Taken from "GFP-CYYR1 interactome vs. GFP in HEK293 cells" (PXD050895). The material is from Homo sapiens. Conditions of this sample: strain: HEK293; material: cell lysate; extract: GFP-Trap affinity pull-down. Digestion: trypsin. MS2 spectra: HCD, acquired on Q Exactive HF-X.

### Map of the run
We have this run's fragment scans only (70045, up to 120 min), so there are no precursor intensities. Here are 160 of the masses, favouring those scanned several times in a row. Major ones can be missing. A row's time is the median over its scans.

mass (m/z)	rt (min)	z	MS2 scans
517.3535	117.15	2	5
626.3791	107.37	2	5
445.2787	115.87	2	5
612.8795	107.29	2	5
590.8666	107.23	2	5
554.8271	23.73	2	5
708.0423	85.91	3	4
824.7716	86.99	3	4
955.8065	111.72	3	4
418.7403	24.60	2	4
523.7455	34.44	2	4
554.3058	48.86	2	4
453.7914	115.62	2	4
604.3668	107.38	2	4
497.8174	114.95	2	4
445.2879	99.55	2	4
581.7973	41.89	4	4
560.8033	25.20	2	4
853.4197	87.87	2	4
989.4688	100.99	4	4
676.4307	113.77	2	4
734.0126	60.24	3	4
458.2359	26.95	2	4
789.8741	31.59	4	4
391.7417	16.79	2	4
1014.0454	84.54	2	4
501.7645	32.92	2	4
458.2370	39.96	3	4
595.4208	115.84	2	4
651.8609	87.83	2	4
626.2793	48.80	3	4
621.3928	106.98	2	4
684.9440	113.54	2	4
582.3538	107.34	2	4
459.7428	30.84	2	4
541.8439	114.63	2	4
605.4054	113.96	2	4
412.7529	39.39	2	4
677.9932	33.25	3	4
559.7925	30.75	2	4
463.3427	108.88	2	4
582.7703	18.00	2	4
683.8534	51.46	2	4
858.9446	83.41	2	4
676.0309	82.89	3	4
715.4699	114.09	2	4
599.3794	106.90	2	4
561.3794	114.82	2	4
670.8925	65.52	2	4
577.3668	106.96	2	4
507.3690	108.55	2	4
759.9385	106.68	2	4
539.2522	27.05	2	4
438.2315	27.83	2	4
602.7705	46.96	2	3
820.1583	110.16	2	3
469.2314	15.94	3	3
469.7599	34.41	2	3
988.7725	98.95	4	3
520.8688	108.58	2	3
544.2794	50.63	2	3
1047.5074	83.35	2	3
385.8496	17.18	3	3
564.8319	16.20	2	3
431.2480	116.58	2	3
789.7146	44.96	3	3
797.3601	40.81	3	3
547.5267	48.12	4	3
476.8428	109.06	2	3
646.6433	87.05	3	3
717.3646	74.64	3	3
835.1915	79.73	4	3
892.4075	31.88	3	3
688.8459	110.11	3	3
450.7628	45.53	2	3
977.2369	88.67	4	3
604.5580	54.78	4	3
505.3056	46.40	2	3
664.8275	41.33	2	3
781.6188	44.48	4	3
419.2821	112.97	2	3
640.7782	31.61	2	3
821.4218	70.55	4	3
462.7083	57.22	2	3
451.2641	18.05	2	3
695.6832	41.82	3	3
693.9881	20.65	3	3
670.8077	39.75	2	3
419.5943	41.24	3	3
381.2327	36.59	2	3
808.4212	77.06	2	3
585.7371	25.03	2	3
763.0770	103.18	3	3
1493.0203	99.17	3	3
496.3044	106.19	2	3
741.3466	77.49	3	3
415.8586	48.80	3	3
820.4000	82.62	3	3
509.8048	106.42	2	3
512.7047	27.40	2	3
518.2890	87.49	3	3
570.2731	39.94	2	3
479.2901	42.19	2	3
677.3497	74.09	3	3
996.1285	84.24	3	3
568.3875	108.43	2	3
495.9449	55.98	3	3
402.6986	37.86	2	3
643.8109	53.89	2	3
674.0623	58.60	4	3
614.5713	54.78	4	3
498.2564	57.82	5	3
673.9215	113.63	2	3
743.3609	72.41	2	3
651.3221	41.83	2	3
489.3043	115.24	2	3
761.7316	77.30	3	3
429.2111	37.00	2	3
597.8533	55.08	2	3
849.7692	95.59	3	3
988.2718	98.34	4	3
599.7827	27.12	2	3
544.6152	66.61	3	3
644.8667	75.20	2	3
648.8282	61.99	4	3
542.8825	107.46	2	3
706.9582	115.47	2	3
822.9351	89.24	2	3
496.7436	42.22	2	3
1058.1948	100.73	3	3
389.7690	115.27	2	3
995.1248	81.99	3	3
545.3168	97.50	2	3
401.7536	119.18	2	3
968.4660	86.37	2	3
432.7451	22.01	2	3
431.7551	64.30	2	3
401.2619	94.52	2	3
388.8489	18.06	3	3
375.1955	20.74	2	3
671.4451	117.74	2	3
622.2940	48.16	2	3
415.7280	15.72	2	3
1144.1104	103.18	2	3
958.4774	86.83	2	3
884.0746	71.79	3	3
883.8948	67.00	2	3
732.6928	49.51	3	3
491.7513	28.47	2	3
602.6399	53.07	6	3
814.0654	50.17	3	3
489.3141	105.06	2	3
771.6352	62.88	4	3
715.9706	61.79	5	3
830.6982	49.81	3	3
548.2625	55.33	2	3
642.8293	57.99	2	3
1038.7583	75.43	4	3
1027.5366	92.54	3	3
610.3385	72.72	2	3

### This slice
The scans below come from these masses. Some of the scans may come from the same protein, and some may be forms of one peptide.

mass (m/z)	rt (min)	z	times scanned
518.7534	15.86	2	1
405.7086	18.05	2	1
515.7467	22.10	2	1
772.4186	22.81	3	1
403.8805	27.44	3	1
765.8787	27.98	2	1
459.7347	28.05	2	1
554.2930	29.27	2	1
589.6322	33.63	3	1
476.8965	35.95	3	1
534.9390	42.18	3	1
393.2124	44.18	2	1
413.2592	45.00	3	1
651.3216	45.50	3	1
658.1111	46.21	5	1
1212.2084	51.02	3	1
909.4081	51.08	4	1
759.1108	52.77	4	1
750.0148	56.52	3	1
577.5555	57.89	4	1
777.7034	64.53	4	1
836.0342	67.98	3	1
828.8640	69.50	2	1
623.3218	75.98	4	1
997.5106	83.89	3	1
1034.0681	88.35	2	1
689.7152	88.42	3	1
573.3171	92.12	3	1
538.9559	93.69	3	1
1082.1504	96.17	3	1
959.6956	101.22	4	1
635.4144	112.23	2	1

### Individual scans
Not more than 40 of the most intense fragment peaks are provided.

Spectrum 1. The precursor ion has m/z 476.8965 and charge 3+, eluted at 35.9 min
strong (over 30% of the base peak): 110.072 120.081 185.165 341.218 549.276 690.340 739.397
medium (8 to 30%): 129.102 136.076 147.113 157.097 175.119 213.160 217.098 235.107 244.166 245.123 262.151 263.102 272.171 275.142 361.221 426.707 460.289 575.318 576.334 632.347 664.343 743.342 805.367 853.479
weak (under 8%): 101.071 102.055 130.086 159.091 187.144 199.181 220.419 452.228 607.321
Match: DDRGLWHPYNR (90%)
Assignments:
m/z 110.07: H immonium
m/z 136.08: Y immonium
m/z 159.09: W immonium
m/z 175.12: y1
m/z 275.14: y4^2
m/z 452.23: y3
m/z 549.28: y4
m/z 743.34: b6
Probable second peptide in the scan: FDDDVVSR [z=2] - y2 262.15, b2 263.10, y3 361.22, y4 460.29, y5 575.32, y6 690.34, y7 805.37

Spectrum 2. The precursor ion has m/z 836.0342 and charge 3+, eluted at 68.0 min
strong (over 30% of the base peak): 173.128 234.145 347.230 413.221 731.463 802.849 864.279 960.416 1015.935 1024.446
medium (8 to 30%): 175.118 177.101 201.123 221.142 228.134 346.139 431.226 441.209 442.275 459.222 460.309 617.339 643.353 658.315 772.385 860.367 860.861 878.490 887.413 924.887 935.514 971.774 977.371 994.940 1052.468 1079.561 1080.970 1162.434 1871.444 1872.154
Match: [Gln->pyro-Glu]-QFSIQAEDERESTDDESNPLGR (99%)
Assignments:
m/z 173.13: internal SI-28
m/z 175.12: y1
m/z 201.12: internal SI
m/z 346.14: b3
m/z 431.23: a4
m/z 441.21: b4-18
m/z 442.28: y4
m/z 459.22: b4
m/z 643.35: y6
m/z 658.32: b6
m/z 772.39: y7
m/z 802.85: y14^2
m/z 860.37: y15^2
m/z 860.86: y15^2 isotope
m/z 887.41: y8
m/z 924.89: y16^2
m/z 960.42: y17^2
m/z 1015.94: y18-17^2
m/z 1024.45: y18^2
m/z 1080.97: y19^2

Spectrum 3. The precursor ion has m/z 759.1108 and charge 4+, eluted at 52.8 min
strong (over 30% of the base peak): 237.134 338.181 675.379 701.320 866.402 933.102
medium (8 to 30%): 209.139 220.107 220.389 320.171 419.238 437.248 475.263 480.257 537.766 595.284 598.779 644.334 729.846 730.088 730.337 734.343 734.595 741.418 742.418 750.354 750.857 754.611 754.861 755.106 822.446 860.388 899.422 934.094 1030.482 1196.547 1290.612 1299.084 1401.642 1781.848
Match: VHTVPLDARDGNEVEPDDDHFSIGVGSR (90%)
Assignments:
m/z 209.14: a2
m/z 237.13: b2
m/z 320.17: b3-18
m/z 338.18: b3
m/z 419.24: b4-18
m/z 437.25: b4
m/z 475.26: y5
m/z 480.26: y9^2
m/z 537.77: y10^2
m/z 595.28: y11^2
m/z 675.38: y7
m/z 701.32: y13^2
m/z 734.34: y20^3
m/z 754.61: precursor-18^4
m/z 754.86: precursor-17^4
m/z 755.11: precursor-17^4 isotope
m/z 822.45: y8
m/z 866.40: y24^3
m/z 899.42: y25^3
m/z 933.10: y26^3
m/z 1299.08: y24^2
m/z 1401.64: y13

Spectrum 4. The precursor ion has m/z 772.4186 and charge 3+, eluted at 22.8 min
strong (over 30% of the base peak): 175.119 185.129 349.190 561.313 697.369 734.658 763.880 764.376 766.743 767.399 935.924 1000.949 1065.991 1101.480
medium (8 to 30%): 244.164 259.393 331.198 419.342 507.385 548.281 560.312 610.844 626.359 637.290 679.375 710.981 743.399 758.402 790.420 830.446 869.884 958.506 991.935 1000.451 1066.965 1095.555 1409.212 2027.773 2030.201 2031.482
Match: RRLEQSTLHVHQSQQQALR (90%)
Assignments:
m/z 175.12: y1
m/z 548.28: y9^2
m/z 561.31: b9^2
m/z 610.84: b10^2
m/z 679.38: b11^2
m/z 743.40: b12^2
m/z 766.74: precursor-17^3
m/z 830.45: y7
m/z 958.51: y8
m/z 1095.56: y9

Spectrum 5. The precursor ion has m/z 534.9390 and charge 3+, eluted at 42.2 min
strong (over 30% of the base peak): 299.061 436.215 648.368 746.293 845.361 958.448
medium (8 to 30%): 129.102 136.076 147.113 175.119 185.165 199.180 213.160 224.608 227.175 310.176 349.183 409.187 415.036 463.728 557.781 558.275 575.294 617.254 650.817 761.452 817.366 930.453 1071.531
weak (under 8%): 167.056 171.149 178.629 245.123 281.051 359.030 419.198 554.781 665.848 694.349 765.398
Match: no confident match

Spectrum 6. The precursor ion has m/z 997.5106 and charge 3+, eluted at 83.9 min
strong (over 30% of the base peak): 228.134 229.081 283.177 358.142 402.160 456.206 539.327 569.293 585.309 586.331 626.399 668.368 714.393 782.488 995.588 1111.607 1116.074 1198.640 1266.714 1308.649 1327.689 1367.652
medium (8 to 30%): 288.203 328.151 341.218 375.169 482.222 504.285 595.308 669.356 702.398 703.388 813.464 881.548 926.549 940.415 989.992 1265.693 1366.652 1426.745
Match: no peptide assigned

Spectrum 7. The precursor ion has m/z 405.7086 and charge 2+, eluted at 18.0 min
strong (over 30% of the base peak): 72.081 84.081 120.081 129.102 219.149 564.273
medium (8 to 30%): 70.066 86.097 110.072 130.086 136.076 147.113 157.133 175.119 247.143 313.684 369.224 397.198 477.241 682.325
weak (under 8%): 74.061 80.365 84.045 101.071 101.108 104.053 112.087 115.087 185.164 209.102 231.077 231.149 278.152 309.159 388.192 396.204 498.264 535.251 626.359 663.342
Match: FVSSSQR (95%)
Assignments:
m/z 72.08: V immonium
m/z 84.05: Q-17 immonium
m/z 101.07: Q immonium
m/z 112.09: R-17 immonium
m/z 120.08: F immonium
m/z 175.12: y1
m/z 219.15: a2
m/z 247.14: b2
m/z 397.20: precursor-17^2
m/z 477.24: y4
m/z 564.27: y5
m/z 663.34: y6

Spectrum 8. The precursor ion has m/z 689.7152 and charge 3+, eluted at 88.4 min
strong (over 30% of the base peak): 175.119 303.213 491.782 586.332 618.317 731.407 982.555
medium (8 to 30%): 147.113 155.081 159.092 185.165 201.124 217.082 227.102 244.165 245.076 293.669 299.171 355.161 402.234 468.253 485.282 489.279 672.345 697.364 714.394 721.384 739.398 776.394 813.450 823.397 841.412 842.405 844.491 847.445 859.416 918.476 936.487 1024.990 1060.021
Match: LGLQDGSTSLLPEQLLSAPK (90%)
Assignments:
m/z 147.11: y1
m/z 244.17: y2
m/z 299.17: internal GLQ
m/z 355.16: internal PEQ
m/z 402.23: y4
m/z 491.78: y9^2
m/z 841.41: b9-18
m/z 859.42: b9
m/z 982.56: y9

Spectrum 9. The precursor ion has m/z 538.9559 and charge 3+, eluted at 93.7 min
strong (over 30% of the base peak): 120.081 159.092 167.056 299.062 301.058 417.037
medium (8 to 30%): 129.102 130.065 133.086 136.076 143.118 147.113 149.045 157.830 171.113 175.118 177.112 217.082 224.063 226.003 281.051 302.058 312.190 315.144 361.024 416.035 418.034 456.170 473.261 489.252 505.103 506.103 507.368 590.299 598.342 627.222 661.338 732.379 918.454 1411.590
Match: VAWGALVWAATWQR (99%)
Assignments:
m/z 143.12: a2
m/z 159.09: W immonium
m/z 171.11: b2
m/z 175.12: y1
m/z 315.14: internal AWG
m/z 489.25: y3
m/z 590.30: y4
m/z 598.34: b6
m/z 661.34: y5
m/z 732.38: y6
m/z 918.45: y7

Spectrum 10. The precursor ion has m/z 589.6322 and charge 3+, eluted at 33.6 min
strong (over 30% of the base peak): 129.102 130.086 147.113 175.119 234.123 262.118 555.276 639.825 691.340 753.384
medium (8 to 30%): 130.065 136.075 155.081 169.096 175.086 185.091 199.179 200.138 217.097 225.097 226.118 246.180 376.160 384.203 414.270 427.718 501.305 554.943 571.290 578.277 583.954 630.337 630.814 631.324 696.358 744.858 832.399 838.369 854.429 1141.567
Match: NFNIHSSISHESPAVK (99%)
Assignments:
m/z 129.10: y1-18
m/z 130.09: y1-17
m/z 147.11: y1
m/z 169.10: internal PA
m/z 185.09: internal SP
m/z 225.10: internal HS
m/z 234.12: a2
m/z 246.18: y2
m/z 262.12: b2
m/z 376.16: b3
m/z 384.20: y7^2
m/z 414.27: y4
m/z 427.72: y8^2
m/z 501.31: y5
m/z 571.29: y11^2
m/z 583.95: precursor-17^3
m/z 630.34: y6
m/z 630.81: y12-18^2
m/z 631.32: y12-17^2
m/z 639.83: y12^2
m/z 696.36: y13^2
m/z 744.86: y14-17^2
m/z 753.38: y14^2
m/z 854.43: y8
m/z 1141.57: y11

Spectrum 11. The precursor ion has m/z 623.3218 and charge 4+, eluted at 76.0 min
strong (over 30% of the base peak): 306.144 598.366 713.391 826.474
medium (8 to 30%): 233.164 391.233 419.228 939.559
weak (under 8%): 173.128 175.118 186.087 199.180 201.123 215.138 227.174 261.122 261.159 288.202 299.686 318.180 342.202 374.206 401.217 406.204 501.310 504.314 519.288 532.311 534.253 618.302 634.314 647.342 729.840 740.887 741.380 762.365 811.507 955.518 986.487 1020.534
Match: TVNREELLKQAESVMQDLGSSR (90%)
Assignments:
m/z 173.13: a2
m/z 175.12: y1
m/z 201.12: b2
m/z 406.20: y4
m/z 519.29: y5
m/z 634.31: y6
m/z 740.89: b13-18^2
m/z 741.38: b13-17^2
m/z 762.37: y7
m/z 955.52: b8
m/z 986.49: b17^2

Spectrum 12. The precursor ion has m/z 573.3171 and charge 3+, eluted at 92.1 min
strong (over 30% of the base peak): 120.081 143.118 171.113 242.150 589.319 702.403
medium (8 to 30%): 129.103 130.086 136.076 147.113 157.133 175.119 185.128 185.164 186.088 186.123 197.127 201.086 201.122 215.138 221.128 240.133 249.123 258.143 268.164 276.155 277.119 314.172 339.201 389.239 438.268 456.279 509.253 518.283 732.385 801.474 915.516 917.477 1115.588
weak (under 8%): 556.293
Match: VAALTFEANVLAELEK (99%)
Assignments:
m/z 120.08: F immonium
m/z 129.10: y1-18
m/z 130.09: y1-17
m/z 143.12: a2
m/z 147.11: y1
m/z 157.13: internal AL-28
m/z 171.11: b2
m/z 185.13: internal AL
m/z 186.09: internal AN
m/z 197.13: internal LT-18
m/z 201.09: internal EA
m/z 215.14: internal LT
m/z 221.13: internal TF-28
m/z 242.15: b3
m/z 249.12: internal TF
m/z 258.14: y2-18
m/z 276.16: y2
m/z 277.12: internal FE
m/z 314.17: internal LAE
m/z 389.24: y3
m/z 438.27: b5-18
m/z 456.28: b5
m/z 518.28: y4
m/z 589.32: y5
m/z 702.40: y6
m/z 732.39: b7
m/z 801.47: y7
m/z 915.52: y8
m/z 917.48: b9
m/z 1115.59: y10

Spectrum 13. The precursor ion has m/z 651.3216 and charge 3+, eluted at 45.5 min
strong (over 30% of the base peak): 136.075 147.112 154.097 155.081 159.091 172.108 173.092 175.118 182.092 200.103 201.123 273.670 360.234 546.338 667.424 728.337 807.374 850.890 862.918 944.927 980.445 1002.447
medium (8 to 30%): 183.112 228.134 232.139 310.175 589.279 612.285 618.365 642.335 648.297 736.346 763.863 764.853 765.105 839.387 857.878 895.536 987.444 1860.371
Match: LNSGGRWDSEVM[Oxidation]ASTVVK (60%)
Assignments:
m/z 147.11: y1
m/z 159.09: W immonium
m/z 228.13: b2
m/z 862.92: y16^2

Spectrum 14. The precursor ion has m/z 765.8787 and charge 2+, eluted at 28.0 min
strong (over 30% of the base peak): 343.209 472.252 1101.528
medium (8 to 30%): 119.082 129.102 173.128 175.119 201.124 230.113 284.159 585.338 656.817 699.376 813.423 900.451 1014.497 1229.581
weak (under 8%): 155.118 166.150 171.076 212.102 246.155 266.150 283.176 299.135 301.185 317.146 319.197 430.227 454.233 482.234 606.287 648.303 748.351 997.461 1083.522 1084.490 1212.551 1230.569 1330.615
Match: LSTQSNSNNIEPAR (99%)
Assignments:
m/z 173.13: a2
m/z 175.12: y1
m/z 201.12: b2
m/z 212.10: internal TQ-18
m/z 230.11: internal TQ
m/z 246.16: y2
m/z 284.16: b3-18
m/z 299.14: internal STQ-18
m/z 317.15: internal STQ
m/z 343.21: y3
m/z 430.23: b4
m/z 454.23: y4-18
m/z 472.25: y4
m/z 585.34: y5
m/z 606.29: y11-18^2
m/z 656.82: y12-18^2
m/z 699.38: y6
m/z 813.42: y7
m/z 900.45: y8
m/z 997.46: y9-17
m/z 1014.50: y9
m/z 1083.52: y10-18
m/z 1084.49: y10-17
m/z 1101.53: y10
m/z 1212.55: y11-17
m/z 1229.58: y11
m/z 1330.62: y12

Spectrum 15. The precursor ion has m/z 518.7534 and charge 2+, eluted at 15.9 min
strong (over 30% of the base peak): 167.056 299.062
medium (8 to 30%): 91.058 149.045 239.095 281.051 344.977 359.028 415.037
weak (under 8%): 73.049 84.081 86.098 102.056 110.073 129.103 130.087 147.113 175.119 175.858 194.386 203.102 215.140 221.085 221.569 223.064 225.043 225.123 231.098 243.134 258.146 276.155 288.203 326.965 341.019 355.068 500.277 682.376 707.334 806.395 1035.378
Match: TEVAECKEK (90%)
Assignments:
m/z 84.08: K-17 immonium
m/z 102.06: E immonium
m/z 129.10: y1-18
m/z 130.09: y1-17
m/z 147.11: y1
m/z 203.10: a2
m/z 231.10: b2
m/z 258.15: y2-18
m/z 276.16: y2
m/z 707.33: y6

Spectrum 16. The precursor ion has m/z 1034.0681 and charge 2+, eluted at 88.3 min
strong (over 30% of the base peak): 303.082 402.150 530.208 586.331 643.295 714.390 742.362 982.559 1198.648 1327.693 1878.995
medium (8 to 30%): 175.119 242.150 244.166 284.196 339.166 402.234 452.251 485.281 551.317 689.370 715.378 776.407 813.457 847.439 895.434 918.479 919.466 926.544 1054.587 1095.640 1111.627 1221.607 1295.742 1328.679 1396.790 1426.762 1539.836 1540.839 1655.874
The same neutral mass as scan 8, in a different charge state and at about the same time. The peaks in common include scan 8's y2, y4 and y9.
Match: LGLQDGSTSLLPEQLLSAPK (90%)
Assignments:
m/z 244.17: y2
m/z 284.20: b3
m/z 402.23: y4
m/z 982.56: y9
m/z 1095.64: y10
m/z 1295.74: y12
m/z 1396.79: y13
m/z 1540.84: y15
m/z 1655.87: y16
m/z 1879.00: y18-18

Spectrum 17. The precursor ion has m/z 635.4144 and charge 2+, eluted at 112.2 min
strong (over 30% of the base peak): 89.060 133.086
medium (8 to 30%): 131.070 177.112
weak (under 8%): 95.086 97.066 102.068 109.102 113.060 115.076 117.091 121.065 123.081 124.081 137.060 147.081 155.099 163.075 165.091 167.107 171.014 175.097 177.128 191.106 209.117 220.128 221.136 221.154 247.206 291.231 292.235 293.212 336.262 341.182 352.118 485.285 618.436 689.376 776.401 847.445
Match: unknown

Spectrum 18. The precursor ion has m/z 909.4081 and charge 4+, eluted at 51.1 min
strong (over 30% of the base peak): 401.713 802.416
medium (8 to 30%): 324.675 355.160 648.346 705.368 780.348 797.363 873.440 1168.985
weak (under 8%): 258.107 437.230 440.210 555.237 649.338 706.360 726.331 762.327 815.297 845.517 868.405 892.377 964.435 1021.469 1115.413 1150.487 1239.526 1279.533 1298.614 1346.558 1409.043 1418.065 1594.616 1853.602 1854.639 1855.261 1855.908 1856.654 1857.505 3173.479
Match: VGPADDGPAPSGEEEGEGGGEAGGKEPAADAAPGPSAAFR (90%)
Assignments:
m/z 258.11: internal GEA
m/z 324.68: y6^2
m/z 355.16: internal PAAD
m/z 401.71: y8^2
m/z 437.23: y9^2
m/z 440.21: b5
m/z 555.24: b6
m/z 648.35: y6
m/z 705.37: y7
m/z 762.33: b9-18
m/z 780.35: b9
m/z 802.42: y8
m/z 873.44: y9
m/z 964.44: b11
m/z 1021.47: b12
m/z 1150.49: b13
m/z 1168.99: b26^2
m/z 1279.53: b14
m/z 1594.62: b17

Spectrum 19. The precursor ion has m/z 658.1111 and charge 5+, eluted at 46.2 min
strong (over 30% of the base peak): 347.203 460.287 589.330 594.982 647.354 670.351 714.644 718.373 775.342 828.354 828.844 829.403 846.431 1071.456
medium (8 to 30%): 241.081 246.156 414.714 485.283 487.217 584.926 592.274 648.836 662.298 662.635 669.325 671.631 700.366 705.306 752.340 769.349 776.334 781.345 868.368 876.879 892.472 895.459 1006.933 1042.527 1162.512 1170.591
Match: SFDHSGKDTEREHEPPYEISVQEEITAR (90%)
Assignments:
m/z 246.16: y2
m/z 347.20: y3
m/z 414.71: y7-18^2
m/z 460.29: y4
m/z 487.22: internal EPPY
m/z 584.93: b15^3
m/z 589.33: y5
m/z 671.63: b17^3
m/z 700.37: y6-18
m/z 714.64: b18^3
m/z 718.37: y6
m/z 752.34: b19^3
m/z 781.35: b20^3
m/z 828.35: b14^2
m/z 829.40: y7-17
m/z 846.43: y7
m/z 868.37: b15-17^2
m/z 876.88: b15^2
m/z 1006.93: b17^2
m/z 1071.46: b18^2
m/z 1162.51: b20-18^2

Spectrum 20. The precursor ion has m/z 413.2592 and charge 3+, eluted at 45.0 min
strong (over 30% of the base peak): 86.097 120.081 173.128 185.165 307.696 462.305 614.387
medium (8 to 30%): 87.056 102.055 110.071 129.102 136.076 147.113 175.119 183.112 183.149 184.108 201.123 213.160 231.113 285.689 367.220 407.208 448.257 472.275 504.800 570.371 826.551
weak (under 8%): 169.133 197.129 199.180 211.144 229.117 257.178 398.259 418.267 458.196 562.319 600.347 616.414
Match: SLNPPLTIVRK (99%)
Assignments:
m/z 86.10: L/I immonium
m/z 87.06: N immonium
m/z 129.10: y1-18
m/z 147.11: y1
m/z 173.13: a2
m/z 183.11: b2-18
m/z 201.12: b2
m/z 462.31: y8^2
m/z 616.41: y5
m/z 826.55: y7

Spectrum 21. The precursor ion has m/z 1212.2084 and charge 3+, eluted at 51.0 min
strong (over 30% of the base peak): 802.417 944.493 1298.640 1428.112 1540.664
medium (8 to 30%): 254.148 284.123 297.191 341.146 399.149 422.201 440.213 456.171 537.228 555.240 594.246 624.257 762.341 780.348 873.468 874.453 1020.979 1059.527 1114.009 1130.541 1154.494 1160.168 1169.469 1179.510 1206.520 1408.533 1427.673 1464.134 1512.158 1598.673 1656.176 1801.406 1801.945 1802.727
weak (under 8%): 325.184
The same neutral mass as scan 18, in a different charge state and at about the same time. Recurring here: scan 18's b5, b6, b9 and y8.
Match: VGPADDGPAPSGEEEGEGGGEAGGKEPAADAAPGPSAAFR (90%)
Assignments:
m/z 254.15: b3
m/z 284.12: internal PAD
m/z 297.19: a4
m/z 325.18: b4
m/z 341.15: internal GPAD
m/z 399.15: internal PADD
m/z 422.20: b5-18
m/z 440.21: b5
m/z 456.17: internal PADDG
m/z 537.23: b6-18
m/z 555.24: b6
m/z 594.25: b7-18
m/z 762.34: b9-18
m/z 780.35: b9
m/z 802.42: y8
m/z 873.47: y9
m/z 944.49: y10
m/z 1020.98: y23^2
m/z 1059.53: y11
m/z 1114.01: y25^2
m/z 1130.54: y12
m/z 1160.17: y38^3
m/z 1206.52: precursor-17^3
m/z 1298.64: y14
m/z 1427.67: y15
m/z 1428.11: y31^2
m/z 1512.16: y33^2
m/z 1540.66: y34^2

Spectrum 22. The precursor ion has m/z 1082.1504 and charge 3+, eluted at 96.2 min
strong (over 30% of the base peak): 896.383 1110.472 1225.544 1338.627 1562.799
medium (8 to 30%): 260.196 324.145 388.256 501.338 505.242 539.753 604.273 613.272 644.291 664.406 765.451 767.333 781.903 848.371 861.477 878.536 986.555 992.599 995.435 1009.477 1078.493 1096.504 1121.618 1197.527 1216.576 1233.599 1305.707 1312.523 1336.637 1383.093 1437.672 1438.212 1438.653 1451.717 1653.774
Match: unidentified

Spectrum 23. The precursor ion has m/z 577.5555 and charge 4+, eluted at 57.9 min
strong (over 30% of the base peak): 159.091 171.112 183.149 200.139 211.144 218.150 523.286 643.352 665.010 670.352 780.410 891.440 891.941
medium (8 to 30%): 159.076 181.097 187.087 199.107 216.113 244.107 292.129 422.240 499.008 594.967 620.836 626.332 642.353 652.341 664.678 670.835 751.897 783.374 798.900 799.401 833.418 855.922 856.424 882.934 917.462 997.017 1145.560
Match: unidentified

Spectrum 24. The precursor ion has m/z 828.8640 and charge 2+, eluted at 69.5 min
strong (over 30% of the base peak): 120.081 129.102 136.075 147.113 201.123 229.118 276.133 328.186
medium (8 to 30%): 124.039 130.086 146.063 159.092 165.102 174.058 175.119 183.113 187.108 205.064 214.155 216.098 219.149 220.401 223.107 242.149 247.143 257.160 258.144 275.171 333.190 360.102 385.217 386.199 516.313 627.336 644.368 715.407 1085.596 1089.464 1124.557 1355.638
Match: [Acetyl]-MDDEEETYRLWK (90%)
Assignments:
m/z 129.10: y1-18
m/z 130.09: y1-17
m/z 136.08: Y immonium
m/z 146.06: a1
m/z 147.11: y1
m/z 159.09: W immonium
m/z 174.06: b1
m/z 333.19: y2
m/z 1124.56: y8
Probable second peptide in the scan: LDVFQSYQSATHEQTKAYEEQLAQLQQK [z=4] - b2 229.12, y2 275.17, b3 328.19, y4 516.31, y5 644.37, y6 715.41, y9 1085.60

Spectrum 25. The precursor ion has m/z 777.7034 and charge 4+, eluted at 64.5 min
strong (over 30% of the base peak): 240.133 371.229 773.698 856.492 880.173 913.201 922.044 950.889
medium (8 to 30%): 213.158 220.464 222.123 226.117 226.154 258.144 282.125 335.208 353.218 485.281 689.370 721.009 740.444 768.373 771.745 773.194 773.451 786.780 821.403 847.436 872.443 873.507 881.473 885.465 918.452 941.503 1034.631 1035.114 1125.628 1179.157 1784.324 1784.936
Match: EKIVAPISDSPKPPPQRVTLTLPVLNAAR (90%)
Assignments:
m/z 213.16: internal IV
m/z 226.12: internal PQ
m/z 226.15: internal PK
m/z 240.13: b2-18
m/z 258.14: b2
m/z 353.22: b3-18
m/z 371.23: b3
m/z 485.28: internal QRVT
m/z 740.44: y7
m/z 773.19: precursor-18^4
m/z 773.45: precursor-17^4
m/z 773.70: precursor-17^4 isotope
m/z 856.49: y24^3
m/z 873.51: y16^2
m/z 880.17: y25^3
m/z 913.20: y26^3
m/z 922.04: y17^2
m/z 950.89: y27^3
m/z 1034.63: y19^2
m/z 1179.16: y22^2

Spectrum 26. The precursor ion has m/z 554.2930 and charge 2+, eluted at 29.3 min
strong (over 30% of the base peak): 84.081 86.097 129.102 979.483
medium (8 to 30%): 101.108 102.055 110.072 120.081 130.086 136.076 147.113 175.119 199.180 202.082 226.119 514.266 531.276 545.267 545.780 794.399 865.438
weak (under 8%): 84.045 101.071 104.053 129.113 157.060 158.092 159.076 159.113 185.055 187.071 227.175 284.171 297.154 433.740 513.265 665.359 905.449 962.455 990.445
Match: KNAEEFTLR (99%)
Assignments:
m/z 84.05: E-18 immonium
m/z 84.08: K-17 immonium
m/z 86.10: L/I immonium
m/z 101.11: a1
m/z 102.06: E immonium
m/z 120.08: F immonium
m/z 129.11: R immonium
m/z 158.09: y1-17
m/z 175.12: y1
m/z 226.12: b2-17
m/z 297.15: b3-17
m/z 545.78: precursor-17^2
m/z 665.36: y5
m/z 794.40: y6
m/z 865.44: y7
m/z 962.46: y8-17
m/z 979.48: y8

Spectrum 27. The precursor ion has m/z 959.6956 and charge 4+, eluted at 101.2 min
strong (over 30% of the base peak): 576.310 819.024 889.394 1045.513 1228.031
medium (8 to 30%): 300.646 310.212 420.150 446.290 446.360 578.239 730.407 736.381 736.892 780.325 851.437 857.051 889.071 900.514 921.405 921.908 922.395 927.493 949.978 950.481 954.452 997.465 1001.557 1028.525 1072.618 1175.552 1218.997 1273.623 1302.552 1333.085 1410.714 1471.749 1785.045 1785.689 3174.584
Match: FHNQQDAENAFQEFVESQSTDFYATGINQLISR isolated at M+1 (60%)
Assignments:
m/z 578.24: b10^2
m/z 730.41: y6
m/z 780.33: b13^2
m/z 900.51: y8
m/z 1001.56: y9
m/z 1072.62: y10
m/z 1302.55: b11

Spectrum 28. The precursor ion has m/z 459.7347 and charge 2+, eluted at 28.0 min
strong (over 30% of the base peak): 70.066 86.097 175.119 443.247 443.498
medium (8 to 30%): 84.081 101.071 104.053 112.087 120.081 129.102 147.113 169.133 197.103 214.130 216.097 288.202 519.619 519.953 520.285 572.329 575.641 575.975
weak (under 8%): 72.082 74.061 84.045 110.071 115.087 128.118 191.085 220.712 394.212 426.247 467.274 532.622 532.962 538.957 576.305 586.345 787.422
Match: MSQLFHR (90%)
Assignments:
m/z 84.05: Q-17 immonium
m/z 86.10: L/I immonium
m/z 101.07: Q immonium
m/z 104.05: M immonium
m/z 110.07: H immonium
m/z 112.09: R-17 immonium
m/z 120.08: F immonium
m/z 175.12: y1
m/z 191.09: a2
m/z 394.21: y6^2
m/z 572.33: y4
m/z 787.42: y6

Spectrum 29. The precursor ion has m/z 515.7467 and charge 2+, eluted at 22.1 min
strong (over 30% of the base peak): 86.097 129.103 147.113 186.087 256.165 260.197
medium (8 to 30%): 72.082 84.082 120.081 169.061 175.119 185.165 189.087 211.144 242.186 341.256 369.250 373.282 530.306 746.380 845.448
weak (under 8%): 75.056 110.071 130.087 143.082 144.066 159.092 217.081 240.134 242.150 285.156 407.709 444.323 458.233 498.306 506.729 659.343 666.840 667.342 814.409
Match: DTFDKNYK (99%)
Assignments:
m/z 84.08: K-17 immonium
m/z 120.08: F immonium
m/z 129.10: y1-18
m/z 130.09: y1-17
m/z 147.11: y1
m/z 189.09: a2
m/z 217.08: b2
m/z 407.71: y6^2
m/z 458.23: y7^2
m/z 667.34: y5
m/z 814.41: y6
Probable second peptide in the scan: GQVSEGGQLR [z=2] - y1 175.12, b2 186.09, b3 285.16, y5 530.31, y7 746.38, y8 845.45

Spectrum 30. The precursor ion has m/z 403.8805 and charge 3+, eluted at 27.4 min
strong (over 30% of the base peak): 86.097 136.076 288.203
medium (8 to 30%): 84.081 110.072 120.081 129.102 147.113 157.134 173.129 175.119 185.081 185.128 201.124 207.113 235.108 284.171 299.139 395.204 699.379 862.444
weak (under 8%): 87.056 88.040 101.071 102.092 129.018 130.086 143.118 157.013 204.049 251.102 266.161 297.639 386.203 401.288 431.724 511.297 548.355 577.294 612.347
Match: LAYYSTVQHK (99%)
Assignments:
m/z 84.08: K-17 immonium
m/z 86.10: L/I immonium
m/z 101.07: Q immonium
m/z 110.07: H immonium
m/z 129.10: y1-18
m/z 130.09: y1-17
m/z 136.08: Y immonium
m/z 147.11: y1
m/z 157.13: a2
m/z 173.13: internal TV-28
m/z 185.13: b2
m/z 201.12: internal TV
m/z 207.11: internal AY-28
m/z 235.11: internal AY
m/z 251.10: internal YS
m/z 266.16: y2-18
m/z 284.17: y2
m/z 395.20: y3-17
m/z 431.72: y7^2
m/z 511.30: y4
m/z 612.35: y5
m/z 699.38: y6
m/z 862.44: y7

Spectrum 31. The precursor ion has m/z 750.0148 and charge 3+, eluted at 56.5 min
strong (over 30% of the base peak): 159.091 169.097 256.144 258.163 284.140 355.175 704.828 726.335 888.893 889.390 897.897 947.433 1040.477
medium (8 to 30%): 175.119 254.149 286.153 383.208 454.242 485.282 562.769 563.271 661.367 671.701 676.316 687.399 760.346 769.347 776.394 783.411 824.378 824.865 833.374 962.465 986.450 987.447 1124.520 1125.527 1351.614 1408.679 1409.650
Match: APWVEQEGPEYWDRETQK (99%)
Assignments:
m/z 159.09: W immonium
m/z 169.10: b2
m/z 256.14: internal PW-28
m/z 284.14: internal PW
m/z 286.15: internal WV
m/z 355.18: b3
m/z 383.21: internal PWV
m/z 454.24: b4
m/z 563.27: y8^2
m/z 661.37: y5
m/z 676.32: y10^2
m/z 704.83: y11^2
m/z 726.34: y17^3
m/z 760.35: y12-18^2
m/z 769.35: y12^2
m/z 776.39: y6
m/z 824.38: y13-18^2
m/z 824.87: y13-17^2
m/z 833.37: y13^2
m/z 888.89: y14-18^2
m/z 889.39: y14-17^2
m/z 897.90: y14^2
m/z 947.43: y15^2
m/z 962.47: y7
m/z 987.45: b16^2
m/z 1040.48: y16^2
m/z 1124.52: precursor^2
m/z 1125.53: y8
m/z 1351.61: y10

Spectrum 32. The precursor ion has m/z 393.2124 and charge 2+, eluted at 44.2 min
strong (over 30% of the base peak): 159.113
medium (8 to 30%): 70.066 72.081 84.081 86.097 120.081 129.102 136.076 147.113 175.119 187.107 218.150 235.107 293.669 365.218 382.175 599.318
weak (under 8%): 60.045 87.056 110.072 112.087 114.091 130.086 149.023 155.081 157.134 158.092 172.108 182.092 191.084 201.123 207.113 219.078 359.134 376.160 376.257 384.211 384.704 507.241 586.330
Match: SVSFFAK (98%)
Assignments:
m/z 60.05: a1
m/z 72.08: V immonium
m/z 84.08: K-17 immonium
m/z 120.08: F immonium
m/z 129.10: y1-18
m/z 130.09: y1-17
m/z 147.11: y1
m/z 159.11: a2
m/z 187.11: b2
m/z 201.12: y2-17
m/z 207.11: internal SF-28
m/z 218.15: y2
m/z 235.11: internal SF
m/z 365.22: y3
m/z 382.18: internal SFF
m/z 384.21: precursor-18^2
m/z 599.32: y5

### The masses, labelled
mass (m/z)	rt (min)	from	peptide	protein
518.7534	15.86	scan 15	TEVAECKEK	GTF3C4
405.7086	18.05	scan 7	FVSSSQR	FOXRED1
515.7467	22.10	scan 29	DTFDKNYK	RAB34
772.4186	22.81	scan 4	RRLEQSTLHVHQSQQQALR	GHDC
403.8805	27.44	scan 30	LAYYSTVQHK	PANK4
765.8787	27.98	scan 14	LSTQSNSNNIEPAR	TRIP12
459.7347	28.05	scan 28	MSQLFHR	TRIP12
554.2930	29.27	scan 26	KNAEEFTLR	UBE2L6
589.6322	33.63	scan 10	NFNIHSSISHESPAVK	CDC7
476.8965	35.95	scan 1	DDRGLWHPYNR	TRIP12
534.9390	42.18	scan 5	not assigned	-
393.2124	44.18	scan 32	SVSFFAK	ELP6
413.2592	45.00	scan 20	SLNPPLTIVRK	TRIP12
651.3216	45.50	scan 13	LNSGGRWDSEVM[Oxidation]ASTVVK (uncertain)	NAXE, if the peptide is right
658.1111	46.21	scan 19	SFDHSGKDTEREHEPPYEISVQEEITAR	PANK4
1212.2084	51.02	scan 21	VGPADDGPAPSGEEEGEGGGEAGGKEPAADAAPGPSAAFR	GTF3C4
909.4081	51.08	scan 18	VGPADDGPAPSGEEEGEGGGEAGGKEPAADAAPGPSAAFR	GTF3C4
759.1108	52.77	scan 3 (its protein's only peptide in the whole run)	VHTVPLDARDGNEVEPDDDHFSIGVGSR	TARBP2 (rests on one peptide)
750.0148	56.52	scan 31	APWVEQEGPEYWDRETQK	HLA-C
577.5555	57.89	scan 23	not assigned	-
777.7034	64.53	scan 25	EKIVAPISDSPKPPPQRVTLTLPVLNAAR	PGLS
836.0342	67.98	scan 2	[Gln->pyro-Glu]-QFSIQAEDERESTDDESNPLGR	TRIP12
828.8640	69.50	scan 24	[Acetyl]-MDDEEETYRLWK	POLR2E
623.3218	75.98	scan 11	TVNREELLKQAESVMQDLGSSR	TRIP12
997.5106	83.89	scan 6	not assigned	-
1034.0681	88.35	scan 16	LGLQDGSTSLLPEQLLSAPK	GORAB
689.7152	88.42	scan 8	LGLQDGSTSLLPEQLLSAPK	GORAB
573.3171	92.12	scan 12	VAALTFEANVLAELEK	RAB34
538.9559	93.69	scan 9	VAWGALVWAATWQR	GHDC
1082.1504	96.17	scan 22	not assigned	-
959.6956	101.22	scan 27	FHNQQDAENAFQEFVESQSTDFYATGINQLISR isolated at M+1 (uncertain)	SETMAR, if the peptide is right
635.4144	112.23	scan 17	not assigned	-

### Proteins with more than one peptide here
- Scans 1, 2, 11, 14, 20 and 28: 6 peptides of E3 ubiquitin-protein ligase TRIP12 (TRIP12, Q14669). These scans cover residues 423-429, 767-777, 1053-1066, 1365-1386, 1592-1613 and 1931-1941 of its 1992 residues.
- Scans 4 and 9: 2 peptides of GH3 domain-containing protein (GHDC, Q8N2G8). These scans cover residues 39-71 of its 530 residues.
- Scans 12 and 29: 2 peptides of Ras-related protein Rab-34 (RAB34, Q9BZG1). These scans cover residues 75-82 and 212-227 of its 259 residues.
- Scans 15, 18 and 21: 2 peptides of General transcription factor 3C polypeptide 4 (GTF3C4, Q9UKN8). These scans cover residues 9-48 and 124-132 of its 822 residues.
- Scans 19 and 30: 2 peptides of 4'-phosphopantetheine phosphatase (PANK4, Q9NVE7). These scans cover residues 48-57 and 63-90 of its 773 residues.